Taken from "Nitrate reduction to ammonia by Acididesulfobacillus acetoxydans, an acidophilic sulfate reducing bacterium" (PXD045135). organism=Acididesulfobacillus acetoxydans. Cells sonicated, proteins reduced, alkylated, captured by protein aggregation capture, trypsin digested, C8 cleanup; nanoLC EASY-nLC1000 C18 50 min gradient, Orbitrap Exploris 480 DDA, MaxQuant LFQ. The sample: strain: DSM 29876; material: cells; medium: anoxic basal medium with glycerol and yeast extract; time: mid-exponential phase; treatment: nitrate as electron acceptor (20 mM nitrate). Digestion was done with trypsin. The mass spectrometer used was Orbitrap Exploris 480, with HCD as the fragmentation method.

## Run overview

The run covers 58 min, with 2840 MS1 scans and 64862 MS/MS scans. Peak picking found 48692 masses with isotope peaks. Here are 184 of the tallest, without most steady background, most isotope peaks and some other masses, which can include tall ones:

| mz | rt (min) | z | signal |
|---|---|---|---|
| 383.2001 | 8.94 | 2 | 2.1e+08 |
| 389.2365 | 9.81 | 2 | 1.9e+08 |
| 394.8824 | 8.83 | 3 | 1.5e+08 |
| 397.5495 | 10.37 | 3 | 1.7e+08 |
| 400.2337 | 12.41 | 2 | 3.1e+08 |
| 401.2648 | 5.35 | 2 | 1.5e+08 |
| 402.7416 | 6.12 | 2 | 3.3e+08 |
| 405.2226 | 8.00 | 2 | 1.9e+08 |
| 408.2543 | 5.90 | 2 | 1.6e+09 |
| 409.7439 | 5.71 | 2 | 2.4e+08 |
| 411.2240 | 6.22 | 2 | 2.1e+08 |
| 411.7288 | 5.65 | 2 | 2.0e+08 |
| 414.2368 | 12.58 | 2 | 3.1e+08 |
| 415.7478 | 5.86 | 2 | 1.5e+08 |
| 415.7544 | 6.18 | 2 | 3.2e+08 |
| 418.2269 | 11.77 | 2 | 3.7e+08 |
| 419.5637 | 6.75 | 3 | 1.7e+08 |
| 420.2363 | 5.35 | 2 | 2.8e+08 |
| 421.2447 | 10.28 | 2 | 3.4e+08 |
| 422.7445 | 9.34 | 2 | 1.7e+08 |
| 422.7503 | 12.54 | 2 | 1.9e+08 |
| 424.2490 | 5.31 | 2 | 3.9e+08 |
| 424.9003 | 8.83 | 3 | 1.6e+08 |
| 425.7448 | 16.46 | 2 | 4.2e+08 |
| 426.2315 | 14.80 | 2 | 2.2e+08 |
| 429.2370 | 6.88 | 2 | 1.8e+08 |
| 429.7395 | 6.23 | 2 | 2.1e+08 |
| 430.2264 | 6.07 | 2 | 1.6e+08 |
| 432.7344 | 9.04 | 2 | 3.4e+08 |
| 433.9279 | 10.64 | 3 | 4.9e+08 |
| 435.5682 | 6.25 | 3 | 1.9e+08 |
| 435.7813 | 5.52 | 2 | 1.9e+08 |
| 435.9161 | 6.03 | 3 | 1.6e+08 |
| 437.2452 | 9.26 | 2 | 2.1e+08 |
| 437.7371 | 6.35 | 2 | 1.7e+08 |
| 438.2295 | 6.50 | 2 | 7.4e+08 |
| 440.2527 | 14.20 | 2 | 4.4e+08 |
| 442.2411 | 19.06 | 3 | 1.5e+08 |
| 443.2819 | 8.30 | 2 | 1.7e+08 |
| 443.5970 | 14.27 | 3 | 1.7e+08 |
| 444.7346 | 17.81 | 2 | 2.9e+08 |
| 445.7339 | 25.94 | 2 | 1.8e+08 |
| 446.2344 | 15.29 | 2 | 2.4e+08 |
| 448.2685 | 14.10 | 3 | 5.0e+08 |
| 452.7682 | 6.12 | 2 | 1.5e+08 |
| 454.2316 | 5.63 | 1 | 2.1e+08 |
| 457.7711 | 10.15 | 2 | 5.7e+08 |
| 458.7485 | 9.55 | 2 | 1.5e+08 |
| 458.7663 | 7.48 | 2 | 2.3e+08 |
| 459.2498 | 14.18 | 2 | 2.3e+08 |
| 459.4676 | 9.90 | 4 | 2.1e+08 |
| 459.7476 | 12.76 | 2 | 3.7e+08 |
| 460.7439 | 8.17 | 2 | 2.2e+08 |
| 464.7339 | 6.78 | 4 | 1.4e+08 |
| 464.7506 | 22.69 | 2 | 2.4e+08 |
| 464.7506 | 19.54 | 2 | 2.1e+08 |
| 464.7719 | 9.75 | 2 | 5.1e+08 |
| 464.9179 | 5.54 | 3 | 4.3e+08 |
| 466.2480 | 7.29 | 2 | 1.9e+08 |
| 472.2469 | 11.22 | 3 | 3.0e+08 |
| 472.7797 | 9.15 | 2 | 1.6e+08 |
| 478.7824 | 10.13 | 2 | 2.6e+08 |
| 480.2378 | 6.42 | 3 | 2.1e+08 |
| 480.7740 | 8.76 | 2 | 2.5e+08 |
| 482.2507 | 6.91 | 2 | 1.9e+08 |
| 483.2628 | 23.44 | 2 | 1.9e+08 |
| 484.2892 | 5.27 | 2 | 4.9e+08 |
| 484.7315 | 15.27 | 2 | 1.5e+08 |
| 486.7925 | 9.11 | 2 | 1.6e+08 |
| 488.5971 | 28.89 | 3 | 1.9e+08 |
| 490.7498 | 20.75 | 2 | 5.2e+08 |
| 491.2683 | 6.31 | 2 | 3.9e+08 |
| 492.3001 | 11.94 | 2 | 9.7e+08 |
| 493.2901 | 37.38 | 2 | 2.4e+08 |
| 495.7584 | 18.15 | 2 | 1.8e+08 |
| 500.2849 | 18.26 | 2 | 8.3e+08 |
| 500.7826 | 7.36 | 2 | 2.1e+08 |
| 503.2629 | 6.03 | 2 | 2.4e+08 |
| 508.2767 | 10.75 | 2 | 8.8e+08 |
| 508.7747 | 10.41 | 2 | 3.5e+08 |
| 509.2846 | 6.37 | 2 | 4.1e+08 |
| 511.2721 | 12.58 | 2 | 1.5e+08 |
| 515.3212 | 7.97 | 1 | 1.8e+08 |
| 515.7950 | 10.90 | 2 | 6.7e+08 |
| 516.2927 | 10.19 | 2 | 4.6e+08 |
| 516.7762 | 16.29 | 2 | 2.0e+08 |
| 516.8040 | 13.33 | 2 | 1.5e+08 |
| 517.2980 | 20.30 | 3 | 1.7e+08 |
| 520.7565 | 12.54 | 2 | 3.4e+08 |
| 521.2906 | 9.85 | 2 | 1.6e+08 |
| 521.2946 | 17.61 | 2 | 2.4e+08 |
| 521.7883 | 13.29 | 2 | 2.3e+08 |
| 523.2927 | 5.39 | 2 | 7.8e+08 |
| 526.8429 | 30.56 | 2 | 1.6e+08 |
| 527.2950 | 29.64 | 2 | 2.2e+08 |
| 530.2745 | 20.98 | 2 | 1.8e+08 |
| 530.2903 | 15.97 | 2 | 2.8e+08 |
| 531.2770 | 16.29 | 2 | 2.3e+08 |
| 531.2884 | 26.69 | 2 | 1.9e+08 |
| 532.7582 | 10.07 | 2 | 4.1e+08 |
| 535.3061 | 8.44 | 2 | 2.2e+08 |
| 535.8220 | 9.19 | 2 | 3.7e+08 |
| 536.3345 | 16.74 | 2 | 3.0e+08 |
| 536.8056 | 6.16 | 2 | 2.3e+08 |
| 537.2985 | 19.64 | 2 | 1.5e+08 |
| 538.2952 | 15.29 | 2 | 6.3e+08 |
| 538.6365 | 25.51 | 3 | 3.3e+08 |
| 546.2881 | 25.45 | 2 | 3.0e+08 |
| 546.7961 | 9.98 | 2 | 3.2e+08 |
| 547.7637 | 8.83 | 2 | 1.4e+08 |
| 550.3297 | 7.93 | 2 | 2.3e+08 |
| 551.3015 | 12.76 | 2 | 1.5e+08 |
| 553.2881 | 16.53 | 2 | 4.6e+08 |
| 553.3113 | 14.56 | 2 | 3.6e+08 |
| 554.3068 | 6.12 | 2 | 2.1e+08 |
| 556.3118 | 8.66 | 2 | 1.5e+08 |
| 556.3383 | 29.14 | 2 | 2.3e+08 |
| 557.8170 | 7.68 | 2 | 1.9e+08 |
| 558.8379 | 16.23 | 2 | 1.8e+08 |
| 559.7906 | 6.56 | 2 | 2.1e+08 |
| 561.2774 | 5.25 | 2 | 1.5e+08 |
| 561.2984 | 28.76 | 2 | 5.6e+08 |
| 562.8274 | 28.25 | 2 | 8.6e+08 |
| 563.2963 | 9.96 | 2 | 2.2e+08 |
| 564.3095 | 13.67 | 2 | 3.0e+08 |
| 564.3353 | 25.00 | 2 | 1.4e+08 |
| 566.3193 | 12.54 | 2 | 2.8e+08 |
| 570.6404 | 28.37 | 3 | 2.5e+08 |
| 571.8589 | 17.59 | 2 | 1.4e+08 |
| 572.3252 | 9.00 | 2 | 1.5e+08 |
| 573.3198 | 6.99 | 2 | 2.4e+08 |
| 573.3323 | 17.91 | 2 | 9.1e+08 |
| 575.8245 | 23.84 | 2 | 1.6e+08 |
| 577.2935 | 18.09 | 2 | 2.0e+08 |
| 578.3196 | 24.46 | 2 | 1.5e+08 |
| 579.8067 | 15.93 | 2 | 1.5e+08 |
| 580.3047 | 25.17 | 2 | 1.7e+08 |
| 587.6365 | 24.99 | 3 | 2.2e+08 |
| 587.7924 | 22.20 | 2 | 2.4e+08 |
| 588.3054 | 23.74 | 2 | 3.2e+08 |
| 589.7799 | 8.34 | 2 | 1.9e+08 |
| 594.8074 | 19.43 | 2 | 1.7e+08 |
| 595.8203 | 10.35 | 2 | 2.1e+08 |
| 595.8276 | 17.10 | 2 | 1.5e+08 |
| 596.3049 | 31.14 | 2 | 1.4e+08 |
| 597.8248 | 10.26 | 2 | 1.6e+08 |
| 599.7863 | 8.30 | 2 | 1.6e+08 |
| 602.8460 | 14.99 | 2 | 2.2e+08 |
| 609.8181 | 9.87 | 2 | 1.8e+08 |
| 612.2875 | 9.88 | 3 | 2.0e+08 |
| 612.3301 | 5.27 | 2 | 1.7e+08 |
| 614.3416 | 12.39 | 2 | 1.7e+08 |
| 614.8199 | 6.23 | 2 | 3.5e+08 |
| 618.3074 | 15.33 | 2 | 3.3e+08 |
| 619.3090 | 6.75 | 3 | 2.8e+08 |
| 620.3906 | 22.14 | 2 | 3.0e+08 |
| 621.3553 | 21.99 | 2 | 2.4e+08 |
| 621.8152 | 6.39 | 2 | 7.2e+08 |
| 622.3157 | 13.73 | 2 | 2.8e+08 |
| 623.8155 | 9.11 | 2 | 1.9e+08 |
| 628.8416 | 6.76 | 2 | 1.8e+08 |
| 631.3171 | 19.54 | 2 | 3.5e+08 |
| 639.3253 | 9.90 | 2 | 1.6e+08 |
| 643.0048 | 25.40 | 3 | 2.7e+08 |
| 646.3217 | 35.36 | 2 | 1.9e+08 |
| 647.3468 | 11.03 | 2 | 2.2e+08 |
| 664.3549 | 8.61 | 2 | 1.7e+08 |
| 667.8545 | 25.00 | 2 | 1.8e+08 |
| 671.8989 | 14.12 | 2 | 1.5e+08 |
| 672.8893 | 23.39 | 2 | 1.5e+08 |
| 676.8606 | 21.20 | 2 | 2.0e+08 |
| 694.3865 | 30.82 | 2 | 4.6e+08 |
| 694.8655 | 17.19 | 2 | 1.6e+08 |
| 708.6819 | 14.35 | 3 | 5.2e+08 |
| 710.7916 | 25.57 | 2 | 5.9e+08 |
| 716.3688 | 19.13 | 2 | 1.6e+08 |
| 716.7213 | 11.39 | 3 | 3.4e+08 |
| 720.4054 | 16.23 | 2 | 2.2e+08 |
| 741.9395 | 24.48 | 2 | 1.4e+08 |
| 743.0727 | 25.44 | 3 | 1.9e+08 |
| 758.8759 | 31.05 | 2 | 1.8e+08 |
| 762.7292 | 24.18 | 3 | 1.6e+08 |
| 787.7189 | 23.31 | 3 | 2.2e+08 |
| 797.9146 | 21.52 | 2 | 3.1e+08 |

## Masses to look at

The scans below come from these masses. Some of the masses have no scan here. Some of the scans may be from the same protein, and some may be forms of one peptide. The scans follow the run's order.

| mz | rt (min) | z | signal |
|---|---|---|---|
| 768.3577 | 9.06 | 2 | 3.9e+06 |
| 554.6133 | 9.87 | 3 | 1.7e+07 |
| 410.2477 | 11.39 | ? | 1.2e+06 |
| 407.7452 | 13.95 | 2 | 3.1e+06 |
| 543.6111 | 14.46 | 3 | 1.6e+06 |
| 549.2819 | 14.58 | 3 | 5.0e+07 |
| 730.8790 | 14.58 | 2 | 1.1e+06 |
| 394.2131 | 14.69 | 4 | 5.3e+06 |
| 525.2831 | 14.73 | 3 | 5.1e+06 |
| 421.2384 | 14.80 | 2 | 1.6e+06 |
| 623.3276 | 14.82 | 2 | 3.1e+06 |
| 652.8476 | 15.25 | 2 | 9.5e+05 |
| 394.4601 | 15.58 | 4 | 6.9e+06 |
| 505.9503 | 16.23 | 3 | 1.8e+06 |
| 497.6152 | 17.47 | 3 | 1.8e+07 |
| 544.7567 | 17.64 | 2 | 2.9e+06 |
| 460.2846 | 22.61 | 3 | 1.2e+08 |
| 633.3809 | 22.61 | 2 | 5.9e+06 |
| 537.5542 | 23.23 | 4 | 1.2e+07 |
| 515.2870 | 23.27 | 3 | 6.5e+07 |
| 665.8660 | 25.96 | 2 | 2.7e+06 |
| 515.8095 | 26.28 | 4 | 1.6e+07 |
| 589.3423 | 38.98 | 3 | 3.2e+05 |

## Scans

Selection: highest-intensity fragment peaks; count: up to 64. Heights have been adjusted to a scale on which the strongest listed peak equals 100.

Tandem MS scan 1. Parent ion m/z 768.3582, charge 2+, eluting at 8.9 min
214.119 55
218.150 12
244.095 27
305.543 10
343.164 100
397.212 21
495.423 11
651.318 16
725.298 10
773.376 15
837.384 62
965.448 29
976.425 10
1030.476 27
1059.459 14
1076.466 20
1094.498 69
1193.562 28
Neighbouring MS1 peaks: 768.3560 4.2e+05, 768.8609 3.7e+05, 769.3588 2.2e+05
Peptide matches:
1. VNEVEQGEM(ox)SAQAK | confident
From: Sulfite reductase (NADPH) (DEACI_1836, A0A8S0VWS6)
Peak identities:
mz,ion
214.12,b2
218.15,y2
244.10,int. NE
343.16,b3
651.32,y6
837.38,y8
965.45,y9
1076.47,y10-H2O
1094.50,y10
1193.56,y11

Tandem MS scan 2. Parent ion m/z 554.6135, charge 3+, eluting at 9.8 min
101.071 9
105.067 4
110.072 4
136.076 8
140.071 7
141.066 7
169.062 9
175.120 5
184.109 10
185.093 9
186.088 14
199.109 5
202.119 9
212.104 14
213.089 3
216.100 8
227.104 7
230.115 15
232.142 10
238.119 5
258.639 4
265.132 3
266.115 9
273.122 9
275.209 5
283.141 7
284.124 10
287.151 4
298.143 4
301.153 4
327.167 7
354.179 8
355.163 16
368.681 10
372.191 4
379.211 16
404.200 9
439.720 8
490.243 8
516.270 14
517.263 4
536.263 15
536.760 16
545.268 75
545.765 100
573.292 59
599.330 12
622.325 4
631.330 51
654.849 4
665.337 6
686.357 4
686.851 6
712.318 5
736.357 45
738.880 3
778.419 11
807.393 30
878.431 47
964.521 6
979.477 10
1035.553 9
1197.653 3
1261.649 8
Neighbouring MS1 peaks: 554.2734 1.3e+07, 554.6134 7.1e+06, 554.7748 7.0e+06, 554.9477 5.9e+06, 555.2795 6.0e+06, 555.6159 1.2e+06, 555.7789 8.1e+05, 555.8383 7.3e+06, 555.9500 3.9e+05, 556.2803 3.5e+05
Peptide matches:
1. ANSQPEASVLQM(ox)DKK | confident
From: Sulfite reductase (NADPH) (DEACI_1836, A0A8S0VWS6)
Peak identities:
mz,ion
101.07,imm Q
169.06,b2-NH3
186.09,b2
273.12,b3
275.21,y2
599.33,y11-CH4SO 2+
622.33,y11-H2O 2+
631.33,y11 2+
665.34,y5
686.36,y12-H2O 2+
686.85,y12-NH3 2+
738.88,y13 2+
778.42,y6
964.52,y8
979.48,b10-H2O
1035.55,y9
1197.65,y11-CH4SO
1261.65,y11
Further peaks fit a co-eluting peptide: QTAAYGHFGR (2+), giving y1 175.12, b2 230.12, y2 232.14, b3 301.15, b4 372.19, y3 379.21, y4 516.27, y5 573.29, y6 736.36, y7 807.39, y8 878.43

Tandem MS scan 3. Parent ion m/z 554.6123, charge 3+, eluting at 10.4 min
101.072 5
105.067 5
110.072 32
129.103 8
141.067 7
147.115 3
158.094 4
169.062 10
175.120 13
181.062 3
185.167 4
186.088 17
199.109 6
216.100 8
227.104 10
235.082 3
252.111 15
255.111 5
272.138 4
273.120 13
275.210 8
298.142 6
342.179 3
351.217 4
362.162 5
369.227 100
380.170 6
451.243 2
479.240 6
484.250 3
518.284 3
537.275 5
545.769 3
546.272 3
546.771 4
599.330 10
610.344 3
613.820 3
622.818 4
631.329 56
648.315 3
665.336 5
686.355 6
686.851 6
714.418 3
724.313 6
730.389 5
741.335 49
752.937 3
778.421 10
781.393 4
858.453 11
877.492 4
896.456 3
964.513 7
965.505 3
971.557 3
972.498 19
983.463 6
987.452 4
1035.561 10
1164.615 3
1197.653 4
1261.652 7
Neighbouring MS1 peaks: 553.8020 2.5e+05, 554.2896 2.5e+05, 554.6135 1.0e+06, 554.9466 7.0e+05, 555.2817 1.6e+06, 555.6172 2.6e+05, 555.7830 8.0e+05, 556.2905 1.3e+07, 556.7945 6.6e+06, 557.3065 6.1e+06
The same precursor as scan 2. The peaks in common include scan 2's b3, y2, y5, y6, y8, y9, y11 and y11 2+.
Peptide matches:
1. ANSQPEASVLQM(ox)DKK | confident
From: Sulfite reductase (NADPH) (DEACI_1836, A0A8S0VWS6)
Peak identities:
mz,ion
101.07,imm Q
129.10,y1-H2O
147.12,y1
158.09,a2
169.06,b2-NH3
186.09,b2
255.11,b3-H2O
273.12,b3
275.21,y2
298.14,int. PEA
518.28,y9 2+
537.28,y4
599.33,y11-CH4SO 2+
622.82,y11-NH3 2+
631.33,y11 2+
648.32,y5-NH3
665.34,y5
686.36,y12-H2O 2+
686.85,y12-NH3 2+
714.42,y6-CH4SO
778.42,y6
877.49,y7
964.51,y8
971.56,y9-CH4SO
1035.56,y9
1164.62,y10
1197.65,y11-CH4SO
1261.65,y11
Further peaks fit a co-eluting peptide: HNQVFDPPR (2+), giving y1 175.12, b2 252.11, y3 369.23, b3 380.17, b4 479.24, b6 741.34, y7 858.45, y8 972.50

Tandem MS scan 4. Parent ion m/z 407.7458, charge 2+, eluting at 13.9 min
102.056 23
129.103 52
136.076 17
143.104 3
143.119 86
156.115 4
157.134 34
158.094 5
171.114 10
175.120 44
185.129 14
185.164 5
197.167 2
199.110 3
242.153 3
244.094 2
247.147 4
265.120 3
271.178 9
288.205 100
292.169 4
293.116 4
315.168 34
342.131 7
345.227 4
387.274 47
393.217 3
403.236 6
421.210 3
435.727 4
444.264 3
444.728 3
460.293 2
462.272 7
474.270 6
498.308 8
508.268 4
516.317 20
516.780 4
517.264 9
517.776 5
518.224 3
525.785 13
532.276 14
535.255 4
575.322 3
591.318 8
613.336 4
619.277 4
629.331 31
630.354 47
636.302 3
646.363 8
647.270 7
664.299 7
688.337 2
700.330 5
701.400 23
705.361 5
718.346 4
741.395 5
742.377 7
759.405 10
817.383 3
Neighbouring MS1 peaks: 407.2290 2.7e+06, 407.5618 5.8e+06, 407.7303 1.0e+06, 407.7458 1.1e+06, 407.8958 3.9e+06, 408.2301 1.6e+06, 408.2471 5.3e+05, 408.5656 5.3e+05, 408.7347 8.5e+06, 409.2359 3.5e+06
Peptide matches:
1. IAGVEGIR | confident
From: Ribosomal protein uS12 methylthiotransferase RimO (rimO, A0A8S0X6G2)
Peak identities:
mz,ion
102.06,imm E
157.13,a2
158.09,y1-NH3
175.12,y1
185.13,b2
242.15,b3
271.18,y2-NH3
288.21,y2
345.23,y3
474.27,y4
613.34,y6-NH3
630.35,y6
701.40,y7
Further peaks fit a co-eluting peptide: GIKYENEVIR (3+), giving b2 171.11, y3 387.27, b4 462.27, y4 516.32, b5 591.32, b6 705.36, y6 759.41

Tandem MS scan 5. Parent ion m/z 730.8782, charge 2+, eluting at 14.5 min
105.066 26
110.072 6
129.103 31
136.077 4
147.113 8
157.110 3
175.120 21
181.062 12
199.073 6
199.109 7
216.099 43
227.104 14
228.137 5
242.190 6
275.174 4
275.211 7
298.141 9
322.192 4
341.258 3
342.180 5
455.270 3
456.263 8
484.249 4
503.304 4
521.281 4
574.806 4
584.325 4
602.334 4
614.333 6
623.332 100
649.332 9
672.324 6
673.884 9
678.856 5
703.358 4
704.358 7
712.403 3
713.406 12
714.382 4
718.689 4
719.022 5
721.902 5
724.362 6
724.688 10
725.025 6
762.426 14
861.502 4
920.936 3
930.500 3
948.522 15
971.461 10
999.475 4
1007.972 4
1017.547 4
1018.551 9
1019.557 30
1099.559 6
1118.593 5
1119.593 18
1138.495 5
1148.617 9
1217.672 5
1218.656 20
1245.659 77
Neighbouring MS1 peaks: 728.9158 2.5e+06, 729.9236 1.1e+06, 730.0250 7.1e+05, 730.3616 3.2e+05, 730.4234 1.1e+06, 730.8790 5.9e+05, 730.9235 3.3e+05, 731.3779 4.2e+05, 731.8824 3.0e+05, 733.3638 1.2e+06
Peptide matches:
1. SQPEASVLQMDKK | confident
From: Sulfite reductase (NADPH) (DEACI_1836, A0A8S0VWS6)
Peak identities:
mz,ion
129.10,y1-H2O
147.11,y1
199.07,b2-NH3
199.11,int. PE-CO
216.10,b2
227.10,int. PE
275.21,y2
298.14,int. PEA
521.28,y4
574.81,y10 2+
614.33,y11-H2O 2+
623.33,y11 2+
649.33,y5
678.86,y12-NH3 2+
762.43,y6
861.50,y7
930.50,y8-H2O
948.52,y8
1019.56,y9
1148.62,y10
1245.66,y11

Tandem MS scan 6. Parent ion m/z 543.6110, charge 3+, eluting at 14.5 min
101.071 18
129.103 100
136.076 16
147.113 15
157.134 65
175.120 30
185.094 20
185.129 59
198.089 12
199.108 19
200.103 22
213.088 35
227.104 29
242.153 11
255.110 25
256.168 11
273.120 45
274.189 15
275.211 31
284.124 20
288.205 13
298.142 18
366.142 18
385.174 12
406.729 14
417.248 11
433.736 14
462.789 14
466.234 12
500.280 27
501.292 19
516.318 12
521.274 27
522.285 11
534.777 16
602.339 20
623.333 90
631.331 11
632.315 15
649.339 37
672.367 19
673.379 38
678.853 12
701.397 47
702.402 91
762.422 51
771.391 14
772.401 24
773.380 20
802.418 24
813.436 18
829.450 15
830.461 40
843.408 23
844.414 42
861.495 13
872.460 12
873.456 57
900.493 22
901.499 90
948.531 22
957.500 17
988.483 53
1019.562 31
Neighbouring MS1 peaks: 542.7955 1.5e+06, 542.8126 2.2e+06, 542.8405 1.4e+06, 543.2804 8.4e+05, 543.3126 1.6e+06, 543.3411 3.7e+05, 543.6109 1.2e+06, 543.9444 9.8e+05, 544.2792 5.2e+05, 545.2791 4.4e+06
Against scan 3, this peptide measures about 33.00 Da lighter. Shared peaks include that scan's b3, y1 and y2.
Peptide matches:
1. ANSQ(-nh3)PEASVLQMDKK | probable
From: Sulfite reductase (NADPH) (DEACI_1836, A0A8S0VWS6)
Peak identities:
mz,ion
101.07,imm Q
129.10,y1-H2O
147.11,y1
255.11,b3-H2O
273.12,b3
275.21,y2
298.14,int. PEA
366.14,b4-H2O
385.17,int. PEAS
521.27,y4
623.33,y11 2+
631.33,y5-H2O
632.32,y5-NH3
649.34,y5
678.85,y12 2+
762.42,y6
861.50,y7
948.53,y8
1019.56,y9

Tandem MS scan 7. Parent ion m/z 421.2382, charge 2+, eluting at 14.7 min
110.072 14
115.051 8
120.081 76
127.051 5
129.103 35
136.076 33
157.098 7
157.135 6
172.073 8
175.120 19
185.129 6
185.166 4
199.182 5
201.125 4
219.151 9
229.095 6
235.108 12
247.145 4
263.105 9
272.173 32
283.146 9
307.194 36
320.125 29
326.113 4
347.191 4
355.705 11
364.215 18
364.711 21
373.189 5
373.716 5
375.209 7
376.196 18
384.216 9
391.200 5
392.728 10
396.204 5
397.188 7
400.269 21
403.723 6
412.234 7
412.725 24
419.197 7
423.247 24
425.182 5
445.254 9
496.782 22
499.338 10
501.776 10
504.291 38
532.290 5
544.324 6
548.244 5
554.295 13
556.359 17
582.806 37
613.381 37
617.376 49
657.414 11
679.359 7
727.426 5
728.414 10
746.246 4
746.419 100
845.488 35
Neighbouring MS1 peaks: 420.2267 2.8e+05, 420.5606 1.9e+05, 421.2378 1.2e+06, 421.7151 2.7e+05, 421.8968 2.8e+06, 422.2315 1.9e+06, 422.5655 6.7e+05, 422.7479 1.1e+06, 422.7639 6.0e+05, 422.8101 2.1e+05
Peptide matches:
1. GGNGGVKPR | confident
From: Sulfite reductase (NADPH) (DEACI_1836, A0A8S0VWS6)
Peak identities:
mz,ion
115.05,b2
175.12,y1
229.10,b3
272.17,y2
307.19,y6 2+
326.11,b5-NH3
355.71,y7-NH3 2+
364.22,y7 2+
384.22,y8-NH3 2+
392.73,y8 2+
400.27,y3
412.23,precursor-H2O 2+
412.73,precursor-NH3 2+
425.18,b6-NH3
499.34,y4
556.36,y5
613.38,y6
727.43,y7

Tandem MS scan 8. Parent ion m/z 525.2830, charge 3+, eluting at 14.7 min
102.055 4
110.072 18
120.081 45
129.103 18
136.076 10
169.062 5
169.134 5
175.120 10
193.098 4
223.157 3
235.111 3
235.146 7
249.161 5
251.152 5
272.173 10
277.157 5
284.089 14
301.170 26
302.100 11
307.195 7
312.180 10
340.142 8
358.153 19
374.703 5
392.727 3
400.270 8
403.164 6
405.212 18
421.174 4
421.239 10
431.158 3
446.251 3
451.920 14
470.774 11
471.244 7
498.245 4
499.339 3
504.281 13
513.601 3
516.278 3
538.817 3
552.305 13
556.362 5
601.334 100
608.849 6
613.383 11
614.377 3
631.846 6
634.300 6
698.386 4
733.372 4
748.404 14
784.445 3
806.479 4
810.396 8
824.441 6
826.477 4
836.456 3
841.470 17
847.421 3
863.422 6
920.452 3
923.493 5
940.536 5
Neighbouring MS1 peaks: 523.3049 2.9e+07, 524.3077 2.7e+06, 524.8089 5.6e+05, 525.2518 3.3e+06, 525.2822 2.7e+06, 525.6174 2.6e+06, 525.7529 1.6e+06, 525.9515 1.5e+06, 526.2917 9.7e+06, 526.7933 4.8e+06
Compared with scan 7, this peptide measures about 732.37 Da heavier. Recurring here: that scan's y1, y2, y3, y4, y5, y6, y6 2+ and y8 2+. Moved by the same mass: scan 7's b2 to 847.42 (b8 here).
Peptide matches:
1. GYHLYVGGNGGVKPR | confident
From: Sulfite reductase (NADPH) (DEACI_1836, A0A8S0VWS6)
Peak identities:
mz,ion
110.07,imm H
136.08,imm Y
175.12,y1
193.10,a2
272.17,y2
307.20,y6 2+
340.14,b3-H2O
358.15,b3
392.73,y8 2+
400.27,y3
421.24,y9 2+
451.92,y13 3+
470.77,y10 2+
471.24,b4
499.34,y4
552.31,y11 2+
556.36,y5
608.85,y12 2+
613.38,y6
634.30,b5
733.37,b6
784.45,y8
824.44,y9-NH3
841.47,y9
847.42,b8
940.54,y10
Further peaks fit a co-eluting peptide: EGDFPVTER (2+), giving b3 302.10, y3 405.21, y4 504.28, y5 601.33, y6 748.40, y8 920.45

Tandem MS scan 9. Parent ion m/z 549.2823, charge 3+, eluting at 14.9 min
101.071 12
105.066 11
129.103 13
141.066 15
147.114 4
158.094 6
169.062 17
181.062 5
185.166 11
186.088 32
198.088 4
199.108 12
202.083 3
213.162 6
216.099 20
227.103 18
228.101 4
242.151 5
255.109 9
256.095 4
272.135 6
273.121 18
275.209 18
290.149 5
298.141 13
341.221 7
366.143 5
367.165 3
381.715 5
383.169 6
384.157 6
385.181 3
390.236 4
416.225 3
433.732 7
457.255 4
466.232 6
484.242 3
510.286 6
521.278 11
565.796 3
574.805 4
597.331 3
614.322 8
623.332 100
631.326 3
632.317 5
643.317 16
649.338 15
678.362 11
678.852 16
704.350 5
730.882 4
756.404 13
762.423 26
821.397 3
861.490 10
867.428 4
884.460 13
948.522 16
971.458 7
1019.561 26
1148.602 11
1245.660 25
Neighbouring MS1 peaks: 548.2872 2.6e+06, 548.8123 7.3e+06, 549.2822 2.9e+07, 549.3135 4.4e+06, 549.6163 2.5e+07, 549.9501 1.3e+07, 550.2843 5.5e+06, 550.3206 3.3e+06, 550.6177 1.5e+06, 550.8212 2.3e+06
Compared with scan 3, the neutral mass is about 15.99 Da lighter. Shared peaks include that scan's b2, b3, y1 and y2. Shifted by that mass: scan 3's y4 to 521.28, y5 to 649.34, y6 to 762.42, y7 to 861.49, y8 to 948.52.
Peptide matches:
1. ANSQPEASVLQMDKK | confident
From: Sulfite reductase (NADPH) (DEACI_1836, A0A8S0VWS6)
Peak identities:
mz,ion
101.07,imm Q
129.10,y1-H2O
147.11,y1
158.09,a2
169.06,b2-NH3
186.09,b2
198.09,int. SQ-H2O
199.11,int. PE-CO
202.08,int. NS
216.10,int. SQ
227.10,int. PE
242.15,int. LQ
255.11,b3-H2O
256.10,b3-NH3
273.12,b3
275.21,y2
298.14,int. PEA
381.72,y6 2+
383.17,b4-H2O
384.16,b4-NH3
390.24,y3
484.24,int. PEASV
510.29,y9 2+
521.28,y4
565.80,y10-H2O 2+
574.81,y10 2+
597.33,int. PEASVL
614.32,y11-H2O 2+
623.33,y11 2+
631.33,y5-H2O
632.32,y5-NH3
649.34,y5
678.36,y12-H2O 2+
678.85,y12-NH3 2+
730.88,y13 2+
762.42,y6
861.49,y7
948.52,y8
1019.56,y9
1148.60,y10
1245.66,y11
Further peaks fit a co-eluting peptide: VIQLGENPAR (2+), giving b2 213.16, b3 341.22, y4 457.26, y6 643.32, y7 756.40, y8 884.46

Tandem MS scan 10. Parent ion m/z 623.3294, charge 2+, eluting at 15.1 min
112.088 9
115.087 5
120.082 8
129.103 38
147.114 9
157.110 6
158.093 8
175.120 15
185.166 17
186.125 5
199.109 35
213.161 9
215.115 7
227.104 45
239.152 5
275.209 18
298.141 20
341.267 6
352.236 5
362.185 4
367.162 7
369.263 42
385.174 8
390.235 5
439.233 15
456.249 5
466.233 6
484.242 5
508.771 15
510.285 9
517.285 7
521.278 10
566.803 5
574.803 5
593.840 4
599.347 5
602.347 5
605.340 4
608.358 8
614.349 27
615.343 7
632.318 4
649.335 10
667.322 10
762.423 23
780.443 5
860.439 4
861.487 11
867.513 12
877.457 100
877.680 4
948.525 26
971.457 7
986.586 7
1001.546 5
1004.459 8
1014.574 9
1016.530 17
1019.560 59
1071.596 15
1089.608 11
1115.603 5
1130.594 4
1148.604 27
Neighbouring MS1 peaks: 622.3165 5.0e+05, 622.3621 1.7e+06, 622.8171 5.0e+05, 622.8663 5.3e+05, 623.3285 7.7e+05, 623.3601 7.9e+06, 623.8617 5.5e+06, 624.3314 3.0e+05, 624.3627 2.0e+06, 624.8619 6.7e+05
Against scan 5, this peptide measures about 215.10 Da lighter. Shared peaks include scan 5's y4, y5, y6, y7, y8, y9, y10 and y10 2+.
Peptide matches:
1. PEASVLQMDKK | confident
From: Sulfite reductase (NADPH) (DEACI_1836, A0A8S0VWS6)
Peak identities:
mz,ion
129.10,y1-H2O
147.11,y1
185.17,int. VL-CO
199.11,a2
213.16,int. VL
227.10,b2
275.21,y2
298.14,b3
367.16,b4-H2O
385.17,b4
390.24,y3
456.25,a5
466.23,b5-H2O
484.24,b5
510.29,y9 2+
521.28,y4
574.80,y10 2+
649.34,y5
762.42,y6
861.49,y7
948.53,y8
971.46,b9
1001.55,y9-H2O
1019.56,y9
1130.59,y10-H2O
1148.60,y10

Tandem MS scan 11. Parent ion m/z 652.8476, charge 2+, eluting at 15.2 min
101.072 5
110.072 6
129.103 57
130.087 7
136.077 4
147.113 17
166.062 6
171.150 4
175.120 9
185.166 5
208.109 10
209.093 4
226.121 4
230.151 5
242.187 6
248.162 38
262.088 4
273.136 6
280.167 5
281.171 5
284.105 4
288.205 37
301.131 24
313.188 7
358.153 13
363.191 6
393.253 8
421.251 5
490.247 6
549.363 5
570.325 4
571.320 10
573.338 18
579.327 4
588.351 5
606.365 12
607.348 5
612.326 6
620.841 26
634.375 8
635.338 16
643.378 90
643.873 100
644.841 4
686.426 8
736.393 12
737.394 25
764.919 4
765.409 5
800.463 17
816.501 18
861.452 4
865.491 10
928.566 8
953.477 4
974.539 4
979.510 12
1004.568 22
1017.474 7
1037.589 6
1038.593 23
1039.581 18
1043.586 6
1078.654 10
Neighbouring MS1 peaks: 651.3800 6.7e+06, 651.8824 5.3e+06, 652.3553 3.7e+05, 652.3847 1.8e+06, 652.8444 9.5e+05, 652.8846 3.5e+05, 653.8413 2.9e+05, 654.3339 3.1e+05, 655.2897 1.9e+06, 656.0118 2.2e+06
Peptide matches:
1. YHGMPLPSKFK | confident
From: Sulfite reductase (NADPH) (DEACI_1836, A0A8S0VWS6)
Peak identities:
mz,ion
110.07,imm H
129.10,y1-H2O
130.09,y1-NH3
136.08,imm Y
147.11,y1
273.14,a2
301.13,b2
358.15,b3
571.32,y10 2+
588.35,y5-H2O
606.37,y5
816.50,y7
1004.57,y9

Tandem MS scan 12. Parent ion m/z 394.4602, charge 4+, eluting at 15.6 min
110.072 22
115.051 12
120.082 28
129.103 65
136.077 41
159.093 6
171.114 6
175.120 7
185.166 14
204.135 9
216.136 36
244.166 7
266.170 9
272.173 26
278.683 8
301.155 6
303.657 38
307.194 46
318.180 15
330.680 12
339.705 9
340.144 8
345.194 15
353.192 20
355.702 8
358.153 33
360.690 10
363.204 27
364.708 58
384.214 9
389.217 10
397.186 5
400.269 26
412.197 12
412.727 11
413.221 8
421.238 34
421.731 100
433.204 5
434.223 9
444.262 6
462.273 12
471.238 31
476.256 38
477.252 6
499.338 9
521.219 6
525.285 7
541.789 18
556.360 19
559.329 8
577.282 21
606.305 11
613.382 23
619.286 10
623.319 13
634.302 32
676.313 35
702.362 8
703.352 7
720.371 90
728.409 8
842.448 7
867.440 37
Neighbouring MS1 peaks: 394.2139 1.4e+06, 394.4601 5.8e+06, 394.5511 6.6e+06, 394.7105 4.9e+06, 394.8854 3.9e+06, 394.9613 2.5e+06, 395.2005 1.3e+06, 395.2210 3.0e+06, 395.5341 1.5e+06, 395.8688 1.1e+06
Compared with scan 8, this peptide measures about 0.98 Da heavier. The peaks in common include scan 8's b5, y1, y2, y3, y4, y5, y6 and y6 2+. Moved by the same mass, divided by the ion's charge: that scan's y9 to 842.45, y9 2+ to 421.73.
Peptide matches:
1. GYHLYVGGN(deam)GGVKPR | confident
From: Sulfite reductase (NADPH) (DEACI_1836, A0A8S0VWS6)
Peak identities:
mz,ion
110.07,imm H
136.08,imm Y
175.12,y1
272.17,y2
278.68,y5 2+
307.19,y6 2+
340.14,b3-H2O
358.15,b3
364.71,y7 2+
400.27,y3
413.22,y9-NH3 2+
421.73,y9 2+
471.24,b4
499.34,y4
556.36,y5
577.28,int. YHLY
606.31,a5
613.38,y6
634.30,b5
728.41,y7
842.45,y9

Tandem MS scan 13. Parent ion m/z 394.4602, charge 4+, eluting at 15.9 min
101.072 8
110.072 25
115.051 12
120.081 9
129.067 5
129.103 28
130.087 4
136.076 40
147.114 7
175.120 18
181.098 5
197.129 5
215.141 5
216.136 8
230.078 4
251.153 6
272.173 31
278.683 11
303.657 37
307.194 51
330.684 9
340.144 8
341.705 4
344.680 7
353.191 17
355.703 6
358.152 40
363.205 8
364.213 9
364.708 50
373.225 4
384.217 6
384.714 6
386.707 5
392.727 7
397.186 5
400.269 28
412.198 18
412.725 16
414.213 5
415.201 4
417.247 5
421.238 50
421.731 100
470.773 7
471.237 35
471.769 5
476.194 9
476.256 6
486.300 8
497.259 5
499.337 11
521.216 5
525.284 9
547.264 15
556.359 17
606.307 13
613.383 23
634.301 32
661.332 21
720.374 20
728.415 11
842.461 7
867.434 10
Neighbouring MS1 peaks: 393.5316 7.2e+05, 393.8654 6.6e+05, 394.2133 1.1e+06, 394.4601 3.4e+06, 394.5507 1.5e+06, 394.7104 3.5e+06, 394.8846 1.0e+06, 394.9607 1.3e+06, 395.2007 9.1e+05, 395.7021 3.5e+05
The same precursor as scan 12 and at about the same time. Recurring here: that scan's y4, y5, y5 2+, y6, y6 2+, y7, y7 2+ and y9 2+.
Peptide matches:
1. GYHLYVGGN(deam)GGVKPR | probable
From: Sulfite reductase (NADPH) (DEACI_1836, A0A8S0VWS6)
Peak identities:
mz,ion
110.07,imm H
115.05,int. GG
136.08,imm Y
175.12,y1
230.08,int. GGN(deam)
251.15,int. HL
272.17,y2
278.68,y5 2+
307.19,y6 2+
340.14,b3-H2O
358.15,b3
364.71,y7 2+
400.27,y3
414.21,int. YHL
415.20,b8-H2O 2+
421.73,y9 2+
471.24,b4
499.34,y4
556.36,y5
606.31,a5
613.38,y6
634.30,b5
728.42,y7

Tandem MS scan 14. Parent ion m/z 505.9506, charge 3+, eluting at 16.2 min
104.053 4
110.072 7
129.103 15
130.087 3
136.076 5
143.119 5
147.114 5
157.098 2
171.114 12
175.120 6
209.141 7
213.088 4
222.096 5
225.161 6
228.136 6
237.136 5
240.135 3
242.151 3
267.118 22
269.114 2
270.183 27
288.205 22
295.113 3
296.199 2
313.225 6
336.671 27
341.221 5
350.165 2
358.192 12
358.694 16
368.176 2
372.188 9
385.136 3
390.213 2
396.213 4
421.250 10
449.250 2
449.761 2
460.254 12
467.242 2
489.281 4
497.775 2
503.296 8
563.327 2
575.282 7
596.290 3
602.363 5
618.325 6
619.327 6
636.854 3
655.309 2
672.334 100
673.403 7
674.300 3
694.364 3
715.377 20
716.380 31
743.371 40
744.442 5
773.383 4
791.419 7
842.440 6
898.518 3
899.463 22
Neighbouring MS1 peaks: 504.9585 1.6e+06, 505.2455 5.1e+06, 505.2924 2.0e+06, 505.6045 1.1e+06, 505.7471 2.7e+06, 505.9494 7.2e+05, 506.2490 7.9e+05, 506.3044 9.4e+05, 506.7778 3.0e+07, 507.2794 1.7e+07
Peptide matches:
1. SRTEEAVLAEVRR | probable
From: Ribosomal protein uS12 methylthiotransferase RimO (rimO, A0A8S0X6G2)
Peak identities:
mz,ion
175.12,y1
636.85,y11 2+
674.30,b6
773.38,b7
Further peaks fit a co-eluting peptide: LGVAPDGDLR (2+), giving b2 171.11, b3 270.18, y2 288.21, b4 341.22, y4 460.25, y5 575.28, y6 672.33, y7 743.37, y8 842.44, y9 899.46

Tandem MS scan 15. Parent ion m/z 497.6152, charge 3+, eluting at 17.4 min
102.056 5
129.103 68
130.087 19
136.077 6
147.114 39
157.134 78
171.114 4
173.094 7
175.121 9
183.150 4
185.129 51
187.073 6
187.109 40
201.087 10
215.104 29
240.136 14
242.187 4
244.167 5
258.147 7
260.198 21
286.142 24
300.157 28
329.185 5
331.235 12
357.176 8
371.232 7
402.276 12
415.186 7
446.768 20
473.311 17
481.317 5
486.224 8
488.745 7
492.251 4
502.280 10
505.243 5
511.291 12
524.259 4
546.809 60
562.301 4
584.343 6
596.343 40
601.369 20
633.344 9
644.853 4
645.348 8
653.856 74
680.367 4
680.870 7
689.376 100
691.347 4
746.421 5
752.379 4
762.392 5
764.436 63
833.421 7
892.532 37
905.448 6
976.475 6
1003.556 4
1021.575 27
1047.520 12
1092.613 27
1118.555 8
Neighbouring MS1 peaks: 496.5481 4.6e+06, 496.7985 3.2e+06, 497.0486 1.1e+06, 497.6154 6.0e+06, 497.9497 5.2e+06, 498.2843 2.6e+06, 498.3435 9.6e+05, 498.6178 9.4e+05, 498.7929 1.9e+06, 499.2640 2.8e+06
Peptide matches:
1. IADVAEKYQAAALK | confident
From: Sulfite reductase (NADPH) (DEACI_1836, A0A8S0VWS6)
Peak identities:
mz,ion
102.06,imm E
129.10,y1-H2O
130.09,y1-NH3
136.08,imm Y
147.11,y1
157.13,a2
171.11,int. VA
173.09,int. AE-CO
185.13,b2
187.07,int. AD
187.11,int. DV-CO
201.09,int. AE
215.10,int. DV
240.14,int. EK-H2O
242.19,y2-H2O
258.15,int. EK
260.20,y2
286.14,int. ADV
300.16,b3
329.19,int. AEK
331.24,y3
357.18,int. ADVA
402.28,y4
415.19,int. DVAE
446.77,y8 2+
473.31,y5
492.25,int. AEKY
502.28,y9-H2O 2+
511.29,y9 2+
546.81,y10 2+
584.34,y6-NH3
596.34,y11 2+
601.37,y6
644.85,y12-H2O 2+
645.35,y12-NH3 2+
653.86,y12 2+
680.37,y13-H2O 2+
689.38,y13 2+
764.44,y7
892.53,y8
1003.56,y9-H2O
1021.58,y9
1092.61,y10

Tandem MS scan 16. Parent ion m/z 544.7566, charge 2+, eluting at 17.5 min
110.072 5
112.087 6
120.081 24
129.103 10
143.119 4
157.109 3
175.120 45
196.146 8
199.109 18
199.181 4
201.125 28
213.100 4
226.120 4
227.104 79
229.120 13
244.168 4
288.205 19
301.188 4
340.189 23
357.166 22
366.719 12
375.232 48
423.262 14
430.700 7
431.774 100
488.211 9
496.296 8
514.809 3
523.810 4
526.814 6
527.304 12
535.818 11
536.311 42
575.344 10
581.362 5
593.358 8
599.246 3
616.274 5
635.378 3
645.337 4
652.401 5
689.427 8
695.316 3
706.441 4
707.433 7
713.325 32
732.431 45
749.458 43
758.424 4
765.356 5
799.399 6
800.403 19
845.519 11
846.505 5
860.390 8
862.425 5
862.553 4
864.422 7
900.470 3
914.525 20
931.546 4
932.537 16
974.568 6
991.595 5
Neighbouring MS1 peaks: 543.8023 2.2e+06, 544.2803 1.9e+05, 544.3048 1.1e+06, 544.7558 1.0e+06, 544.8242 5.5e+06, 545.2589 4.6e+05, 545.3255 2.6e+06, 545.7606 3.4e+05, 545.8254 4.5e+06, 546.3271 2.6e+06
Peptide matches:
1. DIFPQTSSHG | confident
From: Restriction endonuclease type II-like (DEACI_1075, A0A8S0WEW8)
Peak identities:
mz,ion
110.07,imm H
120.08,imm F
201.13,a2
213.10,y2
229.12,b2
357.17,y7 2+
430.70,y8 2+
488.21,y5
599.25,y6-NH3
616.27,y6
695.32,y7-H2O
713.33,y7
860.39,y8

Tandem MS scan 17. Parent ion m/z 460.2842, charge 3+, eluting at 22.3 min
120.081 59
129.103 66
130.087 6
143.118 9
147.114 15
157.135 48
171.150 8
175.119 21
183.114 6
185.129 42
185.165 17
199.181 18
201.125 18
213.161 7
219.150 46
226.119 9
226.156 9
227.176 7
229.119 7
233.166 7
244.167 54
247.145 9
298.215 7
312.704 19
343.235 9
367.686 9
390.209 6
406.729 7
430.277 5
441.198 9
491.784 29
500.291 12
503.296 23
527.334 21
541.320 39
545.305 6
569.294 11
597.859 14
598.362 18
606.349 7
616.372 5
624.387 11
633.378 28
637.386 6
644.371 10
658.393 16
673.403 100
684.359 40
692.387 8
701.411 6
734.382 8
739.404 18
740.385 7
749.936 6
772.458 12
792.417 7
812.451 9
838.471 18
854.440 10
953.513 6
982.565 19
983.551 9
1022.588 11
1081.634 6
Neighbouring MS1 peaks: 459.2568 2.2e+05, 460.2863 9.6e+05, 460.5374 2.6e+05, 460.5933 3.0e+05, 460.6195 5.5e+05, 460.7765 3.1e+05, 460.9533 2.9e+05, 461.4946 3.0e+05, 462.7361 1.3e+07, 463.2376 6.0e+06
Peptide matches:
1. IAIVGLKPEDVPK | confident
From: Sulfite reductase (NADPH) (DEACI_1836, A0A8S0VWS6)
Peak identities:
mz,ion
129.10,y1-H2O
130.09,y1-NH3
147.11,y1
157.14,a2
185.13,b2
226.16,y2-H2O
244.17,y2
298.22,b3
343.24,y3
406.73,y7 2+
441.20,int. PEDV
491.78,y9 2+
541.32,y10 2+
569.29,y5-H2O
597.86,y11 2+
598.36,y11 2+ isotope
633.38,y12 2+
684.36,y6
812.45,y7
982.57,y9
1081.63,y10

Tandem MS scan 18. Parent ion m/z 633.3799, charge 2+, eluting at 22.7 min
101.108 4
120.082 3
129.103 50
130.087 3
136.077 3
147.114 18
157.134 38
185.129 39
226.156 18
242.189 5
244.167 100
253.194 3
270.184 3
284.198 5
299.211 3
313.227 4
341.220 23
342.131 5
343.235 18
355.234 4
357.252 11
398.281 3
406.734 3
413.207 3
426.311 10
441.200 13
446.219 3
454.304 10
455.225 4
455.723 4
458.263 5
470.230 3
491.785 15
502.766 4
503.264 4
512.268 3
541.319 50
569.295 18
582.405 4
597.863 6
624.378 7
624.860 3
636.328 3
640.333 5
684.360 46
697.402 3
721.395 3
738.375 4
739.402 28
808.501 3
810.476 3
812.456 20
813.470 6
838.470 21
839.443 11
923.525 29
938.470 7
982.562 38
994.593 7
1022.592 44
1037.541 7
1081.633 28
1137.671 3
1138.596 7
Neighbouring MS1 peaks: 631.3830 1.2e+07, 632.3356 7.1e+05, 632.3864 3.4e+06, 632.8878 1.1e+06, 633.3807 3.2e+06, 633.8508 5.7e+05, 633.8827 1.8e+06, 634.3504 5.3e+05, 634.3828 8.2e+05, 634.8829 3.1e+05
Relative to scan 17, this peptide measures about 113.09 Da lighter. The two peak together, so the shorter may have broken off the longer in the ion source. The peaks in common include scan 17's y6, y7, y7 2+, y9, y9 2+, y10, y10 2+ and y11 2+. Moved by the same mass: that scan's b3 to 185.13 (b2 here).
Peptide matches:
1. AIVGLKPEDVPK | confident
From: Sulfite reductase (NADPH) (DEACI_1836, A0A8S0VWS6)
Peak identities:
mz,ion
101.11,imm K
129.10,y1-H2O
130.09,y1-NH3
147.11,y1
157.13,a2
185.13,b2
226.16,y2-H2O
242.19,int. LK
244.17,y2
270.18,int. IVG
284.20,b3
299.21,int. GLK
313.23,a4
341.22,b4
342.13,int. PED
343.24,y3
398.28,int. VGLK
406.73,y7 2+
426.31,a5
441.20,int. PEDV
454.30,b5
458.26,y4
470.23,int. KPED
491.79,y9 2+
541.32,y10 2+
569.30,y5-H2O
582.41,b6
597.86,y11 2+
624.38,precursor-H2O 2+
684.36,y6
808.50,b8
812.46,y7
923.53,b9
982.56,y9
994.59,a10
1022.59,b10
1081.63,y10

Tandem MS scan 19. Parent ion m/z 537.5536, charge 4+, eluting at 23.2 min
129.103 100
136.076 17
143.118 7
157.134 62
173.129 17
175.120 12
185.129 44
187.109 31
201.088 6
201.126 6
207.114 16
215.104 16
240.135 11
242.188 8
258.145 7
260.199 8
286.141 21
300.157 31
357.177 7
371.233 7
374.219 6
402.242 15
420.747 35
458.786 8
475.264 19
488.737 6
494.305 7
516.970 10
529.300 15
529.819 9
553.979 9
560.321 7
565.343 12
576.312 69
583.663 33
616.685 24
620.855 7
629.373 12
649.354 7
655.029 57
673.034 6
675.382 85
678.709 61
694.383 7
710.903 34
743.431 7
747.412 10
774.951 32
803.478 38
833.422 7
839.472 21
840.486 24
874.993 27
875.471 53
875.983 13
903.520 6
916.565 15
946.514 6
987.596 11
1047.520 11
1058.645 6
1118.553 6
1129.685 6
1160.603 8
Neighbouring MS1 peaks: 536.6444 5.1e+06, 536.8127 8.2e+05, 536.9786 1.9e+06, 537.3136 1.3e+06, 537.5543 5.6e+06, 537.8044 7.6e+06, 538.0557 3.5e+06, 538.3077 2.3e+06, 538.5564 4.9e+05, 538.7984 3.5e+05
Relative to scan 15, the neutral mass is about 656.36 Da heavier. The peaks in common include that scan's b2 and b3. Moved by the same mass: that scan's y1 to 803.48 (y7 here), y2 to 916.57 (y8 here), y3 to 987.60 (y9 here), y4 to 1058.65 (y10 here), y5 to 1129.69 (y11 here).
Peptide matches:
1. IADVAEKYQAAALKVTTAQR | confident
From: Sulfite reductase (NADPH) (DEACI_1836, A0A8S0VWS6)
Peak identities:
mz,ion
136.08,imm Y
157.13,a2
173.13,int. VT-CO
175.12,y1
185.13,b2
187.11,int. DV-CO
201.09,int. AE
201.13,int. VT
215.10,int. DV
240.14,int. EK-H2O
242.19,int. LK
258.15,int. EK
286.14,int. ADV
300.16,b3
357.18,int. ADVA
374.22,y3
402.24,y7 2+
458.79,y8 2+
475.26,y4
494.31,y9 2+
516.97,y14 3+
529.82,y10 2+
565.34,y11 2+
576.31,y5
583.66,y16 3+
616.69,y17 3+
620.86,y12-NH3 2+
629.37,y12 2+
655.03,y18 3+
675.38,y6
678.71,y19 3+
710.90,y13 2+
774.95,y14 2+
803.48,y7
839.47,y15 2+
874.99,y16 2+
916.57,y8
987.60,y9
1058.65,y10
1129.69,y11
1160.60,b11

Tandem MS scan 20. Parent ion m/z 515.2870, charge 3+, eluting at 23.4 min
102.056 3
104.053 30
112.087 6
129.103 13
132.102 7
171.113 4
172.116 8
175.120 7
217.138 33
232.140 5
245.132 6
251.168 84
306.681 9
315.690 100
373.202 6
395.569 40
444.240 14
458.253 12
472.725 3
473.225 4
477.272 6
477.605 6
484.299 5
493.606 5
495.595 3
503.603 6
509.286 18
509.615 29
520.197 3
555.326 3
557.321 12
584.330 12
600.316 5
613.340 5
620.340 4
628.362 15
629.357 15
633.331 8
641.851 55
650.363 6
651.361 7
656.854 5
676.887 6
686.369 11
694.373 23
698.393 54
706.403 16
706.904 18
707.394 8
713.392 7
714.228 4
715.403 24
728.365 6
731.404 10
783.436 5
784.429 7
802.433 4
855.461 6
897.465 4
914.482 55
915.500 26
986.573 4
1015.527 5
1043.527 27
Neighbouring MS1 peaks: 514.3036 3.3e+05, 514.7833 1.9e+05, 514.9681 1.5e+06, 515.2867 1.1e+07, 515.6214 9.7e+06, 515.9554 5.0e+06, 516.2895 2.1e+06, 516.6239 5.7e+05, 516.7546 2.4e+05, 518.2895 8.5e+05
Peptide matches:
1. MLDRLGLDELRGR | confident
From: Sulfite reductase (NADPH) (DEACI_1836, A0A8S0VWS6)
Peak identities:
mz,ion
102.06,imm E
104.05,imm M
112.09,imm R-NH3
171.11,int. LG
175.12,y1
217.14,a2
232.14,y2
245.13,b2
251.17,y4 2+
306.68,y5-H2O 2+
315.69,y5 2+
373.20,y6 2+
395.57,y10 3+
458.25,y8 2+
484.30,y4-NH3
509.29,precursor-H2O 3+
509.62,precursor-NH3 3+
584.33,y10-NH3 2+
613.34,y5-NH3
641.85,y11-NH3 2+
650.36,y11 2+
656.85,b11 2+
686.37,b6
698.39,y12-NH3 2+
706.90,y12 2+
728.37,y6-NH3
897.47,b8-NH3
914.48,b8
915.50,y8
1015.53,a9
1043.53,b9
Further peaks fit a co-eluting peptide: RVGMIAAIERGEKI (3+), giving y1 132.10, b4 444.24, b5 557.32, b6 628.36, y6 731.40

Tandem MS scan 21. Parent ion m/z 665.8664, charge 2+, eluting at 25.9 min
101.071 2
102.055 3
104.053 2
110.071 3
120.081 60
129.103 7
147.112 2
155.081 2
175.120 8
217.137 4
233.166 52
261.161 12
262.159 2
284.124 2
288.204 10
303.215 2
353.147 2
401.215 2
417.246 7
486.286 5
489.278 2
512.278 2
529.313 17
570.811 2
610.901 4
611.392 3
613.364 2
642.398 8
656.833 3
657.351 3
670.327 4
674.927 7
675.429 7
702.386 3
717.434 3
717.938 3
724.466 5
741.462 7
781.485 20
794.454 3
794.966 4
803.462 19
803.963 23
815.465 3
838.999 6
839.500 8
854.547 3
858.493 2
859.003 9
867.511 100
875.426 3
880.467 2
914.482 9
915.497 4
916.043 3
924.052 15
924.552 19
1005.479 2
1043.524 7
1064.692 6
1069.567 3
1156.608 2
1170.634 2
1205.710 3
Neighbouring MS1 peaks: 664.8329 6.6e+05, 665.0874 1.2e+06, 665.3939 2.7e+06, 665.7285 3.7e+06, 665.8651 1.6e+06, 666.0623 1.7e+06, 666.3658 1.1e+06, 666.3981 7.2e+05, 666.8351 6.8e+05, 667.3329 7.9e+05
Against scan 20, the neutral mass is about 213.12 Da lighter. Shared peaks include scan 20's b8, b9 and y1. Moved by the same mass: scan 20's y8 to 702.39 (y6 here).
Peptide matches:
1. MLDRLGLDELR | probable
From: Sulfite reductase (NADPH) (DEACI_1836, A0A8S0VWS6)
Peak identities:
mz,ion
102.06,imm E
104.05,imm M
175.12,y1
217.14,a2
288.20,y2
417.25,y3
486.29,y8 2+
657.35,precursor-NH3 2+
702.39,y6
815.47,y7
914.48,b8
1043.52,b9
1069.57,y9-NH3
1156.61,b10
Further peaks fit a co-eluting peptide: FLGDNVQRPLLVLPERK (3+), giving y1 147.11, b2 261.16, y2 303.22, y4 529.31, y5 642.40, y6 741.46, y7 854.55, y9 1064.69

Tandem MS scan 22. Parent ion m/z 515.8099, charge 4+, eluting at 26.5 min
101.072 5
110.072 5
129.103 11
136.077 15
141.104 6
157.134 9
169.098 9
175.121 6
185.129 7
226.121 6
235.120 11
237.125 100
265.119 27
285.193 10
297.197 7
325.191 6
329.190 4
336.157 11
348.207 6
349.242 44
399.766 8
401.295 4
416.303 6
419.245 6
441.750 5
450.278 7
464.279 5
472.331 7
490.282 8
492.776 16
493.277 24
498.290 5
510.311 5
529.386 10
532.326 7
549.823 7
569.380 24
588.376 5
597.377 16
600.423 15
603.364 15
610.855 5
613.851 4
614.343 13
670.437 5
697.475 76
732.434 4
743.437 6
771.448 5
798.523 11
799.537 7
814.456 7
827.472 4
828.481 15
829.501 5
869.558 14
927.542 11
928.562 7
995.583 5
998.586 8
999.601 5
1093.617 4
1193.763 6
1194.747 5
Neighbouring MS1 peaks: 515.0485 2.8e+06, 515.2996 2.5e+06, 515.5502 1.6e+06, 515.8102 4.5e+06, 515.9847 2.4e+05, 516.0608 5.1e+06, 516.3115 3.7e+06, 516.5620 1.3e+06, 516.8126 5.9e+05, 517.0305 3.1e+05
Peptide matches:
1. TYAIAPHIPAGVATPAILRK | probable
From: Sulfite reductase (NADPH) (DEACI_1836, A0A8S0VWS6)
Peak identities:
mz,ion
110.07,imm H
129.10,y1-H2O
136.08,imm Y
141.10,int. AP-CO
157.13,int. AI-CO
169.10,int. AP
185.13,int. AI
226.12,int. PAG
235.12,int. PH
237.13,a2
265.12,b2
325.19,int. PAGV
336.16,b3
348.21,int. PHI
349.24,y6 2+
399.77,y7 2+
416.30,y3
419.25,int. IAPH
529.39,y4
588.38,y12-H2O 2+
597.38,y12 2+
600.42,y5
697.48,y6
798.52,y7
869.56,y8

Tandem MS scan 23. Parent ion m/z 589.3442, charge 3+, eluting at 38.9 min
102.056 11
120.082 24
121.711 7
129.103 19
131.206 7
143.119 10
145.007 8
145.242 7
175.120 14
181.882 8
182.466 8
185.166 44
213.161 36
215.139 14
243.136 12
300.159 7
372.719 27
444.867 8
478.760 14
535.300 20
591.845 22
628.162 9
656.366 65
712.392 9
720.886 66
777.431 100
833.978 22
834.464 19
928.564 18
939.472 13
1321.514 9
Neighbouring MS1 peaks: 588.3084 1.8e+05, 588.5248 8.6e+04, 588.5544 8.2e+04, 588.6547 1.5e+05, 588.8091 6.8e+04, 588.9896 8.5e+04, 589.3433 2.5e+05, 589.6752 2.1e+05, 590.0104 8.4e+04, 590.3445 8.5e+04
Peptide matches:
1. VLLEELLPDGRWLGR | confident
From: Ribosomal protein uS12 methylthiotransferase RimO (rimO, A0A8S0X6G2)
Peak identities:
mz,ion
102.06,imm E
175.12,y1
185.17,a2
213.16,b2
215.14,int. LE-CO
243.14,int. LE
372.72,y6 2+
478.76,y8 2+
535.30,y9 2+
591.85,y10 2+
656.37,y11 2+
720.89,y12 2+
777.43,y13 2+
833.98,y14 2+

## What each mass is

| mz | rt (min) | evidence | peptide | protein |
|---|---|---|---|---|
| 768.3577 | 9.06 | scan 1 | VNEVEQGEM(ox)SAQAK | Sulfite reductase (NADPH) (A0A8S0VWS6) |
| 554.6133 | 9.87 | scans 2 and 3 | ANSQPEASVLQM(ox)DKK | Sulfite reductase (NADPH) (A0A8S0VWS6) |
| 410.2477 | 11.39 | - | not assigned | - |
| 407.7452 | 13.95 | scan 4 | IAGVEGIR | rimO |
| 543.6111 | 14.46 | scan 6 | ANSQ(-nh3)PEASVLQMDKK | Sulfite reductase (NADPH) (A0A8S0VWS6) |
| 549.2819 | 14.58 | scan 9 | ANSQPEASVLQMDKK | Sulfite reductase (NADPH) (A0A8S0VWS6) |
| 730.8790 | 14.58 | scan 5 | SQPEASVLQMDKK | Sulfite reductase (NADPH) (A0A8S0VWS6) |
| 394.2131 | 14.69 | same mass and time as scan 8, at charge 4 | GYHLYVGGNGGVKPR | Sulfite reductase (NADPH) (A0A8S0VWS6) |
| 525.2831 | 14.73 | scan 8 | GYHLYVGGNGGVKPR | Sulfite reductase (NADPH) (A0A8S0VWS6) |
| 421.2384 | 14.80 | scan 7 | GGNGGVKPR | Sulfite reductase (NADPH) (A0A8S0VWS6) |
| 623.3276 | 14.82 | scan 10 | PEASVLQMDKK | Sulfite reductase (NADPH) (A0A8S0VWS6) |
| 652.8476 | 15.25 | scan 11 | YHGMPLPSKFK | Sulfite reductase (NADPH) (A0A8S0VWS6) |
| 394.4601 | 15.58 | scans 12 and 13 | GYHLYVGGN(deam)GGVKPR | Sulfite reductase (NADPH) (A0A8S0VWS6) |
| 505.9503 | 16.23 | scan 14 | SRTEEAVLAEVRR | rimO |
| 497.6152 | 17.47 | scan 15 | IADVAEKYQAAALK | Sulfite reductase (NADPH) (A0A8S0VWS6) |
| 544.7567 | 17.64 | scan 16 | DIFPQTSSHG | Restriction endonuclease type II-like (A0A8S0WEW8) |
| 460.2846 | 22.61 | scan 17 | IAIVGLKPEDVPK | Sulfite reductase (NADPH) (A0A8S0VWS6) |
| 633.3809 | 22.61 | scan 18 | AIVGLKPEDVPK | Sulfite reductase (NADPH) (A0A8S0VWS6) |
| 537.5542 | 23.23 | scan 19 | IADVAEKYQAAALKVTTAQR | Sulfite reductase (NADPH) (A0A8S0VWS6) |
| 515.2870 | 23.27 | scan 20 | MLDRLGLDELRGR | Sulfite reductase (NADPH) (A0A8S0VWS6) |
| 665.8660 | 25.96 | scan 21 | MLDRLGLDELR | Sulfite reductase (NADPH) (A0A8S0VWS6) |
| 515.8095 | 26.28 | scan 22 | TYAIAPHIPAGVATPAILRK | Sulfite reductase (NADPH) (A0A8S0VWS6) |
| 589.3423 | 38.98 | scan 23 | VLLEELLPDGRWLGR | rimO |

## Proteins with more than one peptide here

- Scans 1, 2, 3, 5, 6, 7, 8, 9, 10, 11, 12, 13, 15, 17, 18, 19, 20, 21 and 22: 14 peptides of Sulfite reductase (NADPH) (DEACI_1836, A0A8S0VWS6). These scans cover residues 59-140, 187-197, 223-237 and 275-287 of its 300 residues.
- Scans 4, 14 and 23: 3 peptides of Ribosomal protein uS12 methylthiotransferase RimO (rimO, A0A8S0X6G2). These scans cover residues 174-186, 222-229 and 384-398 of its 444 residues.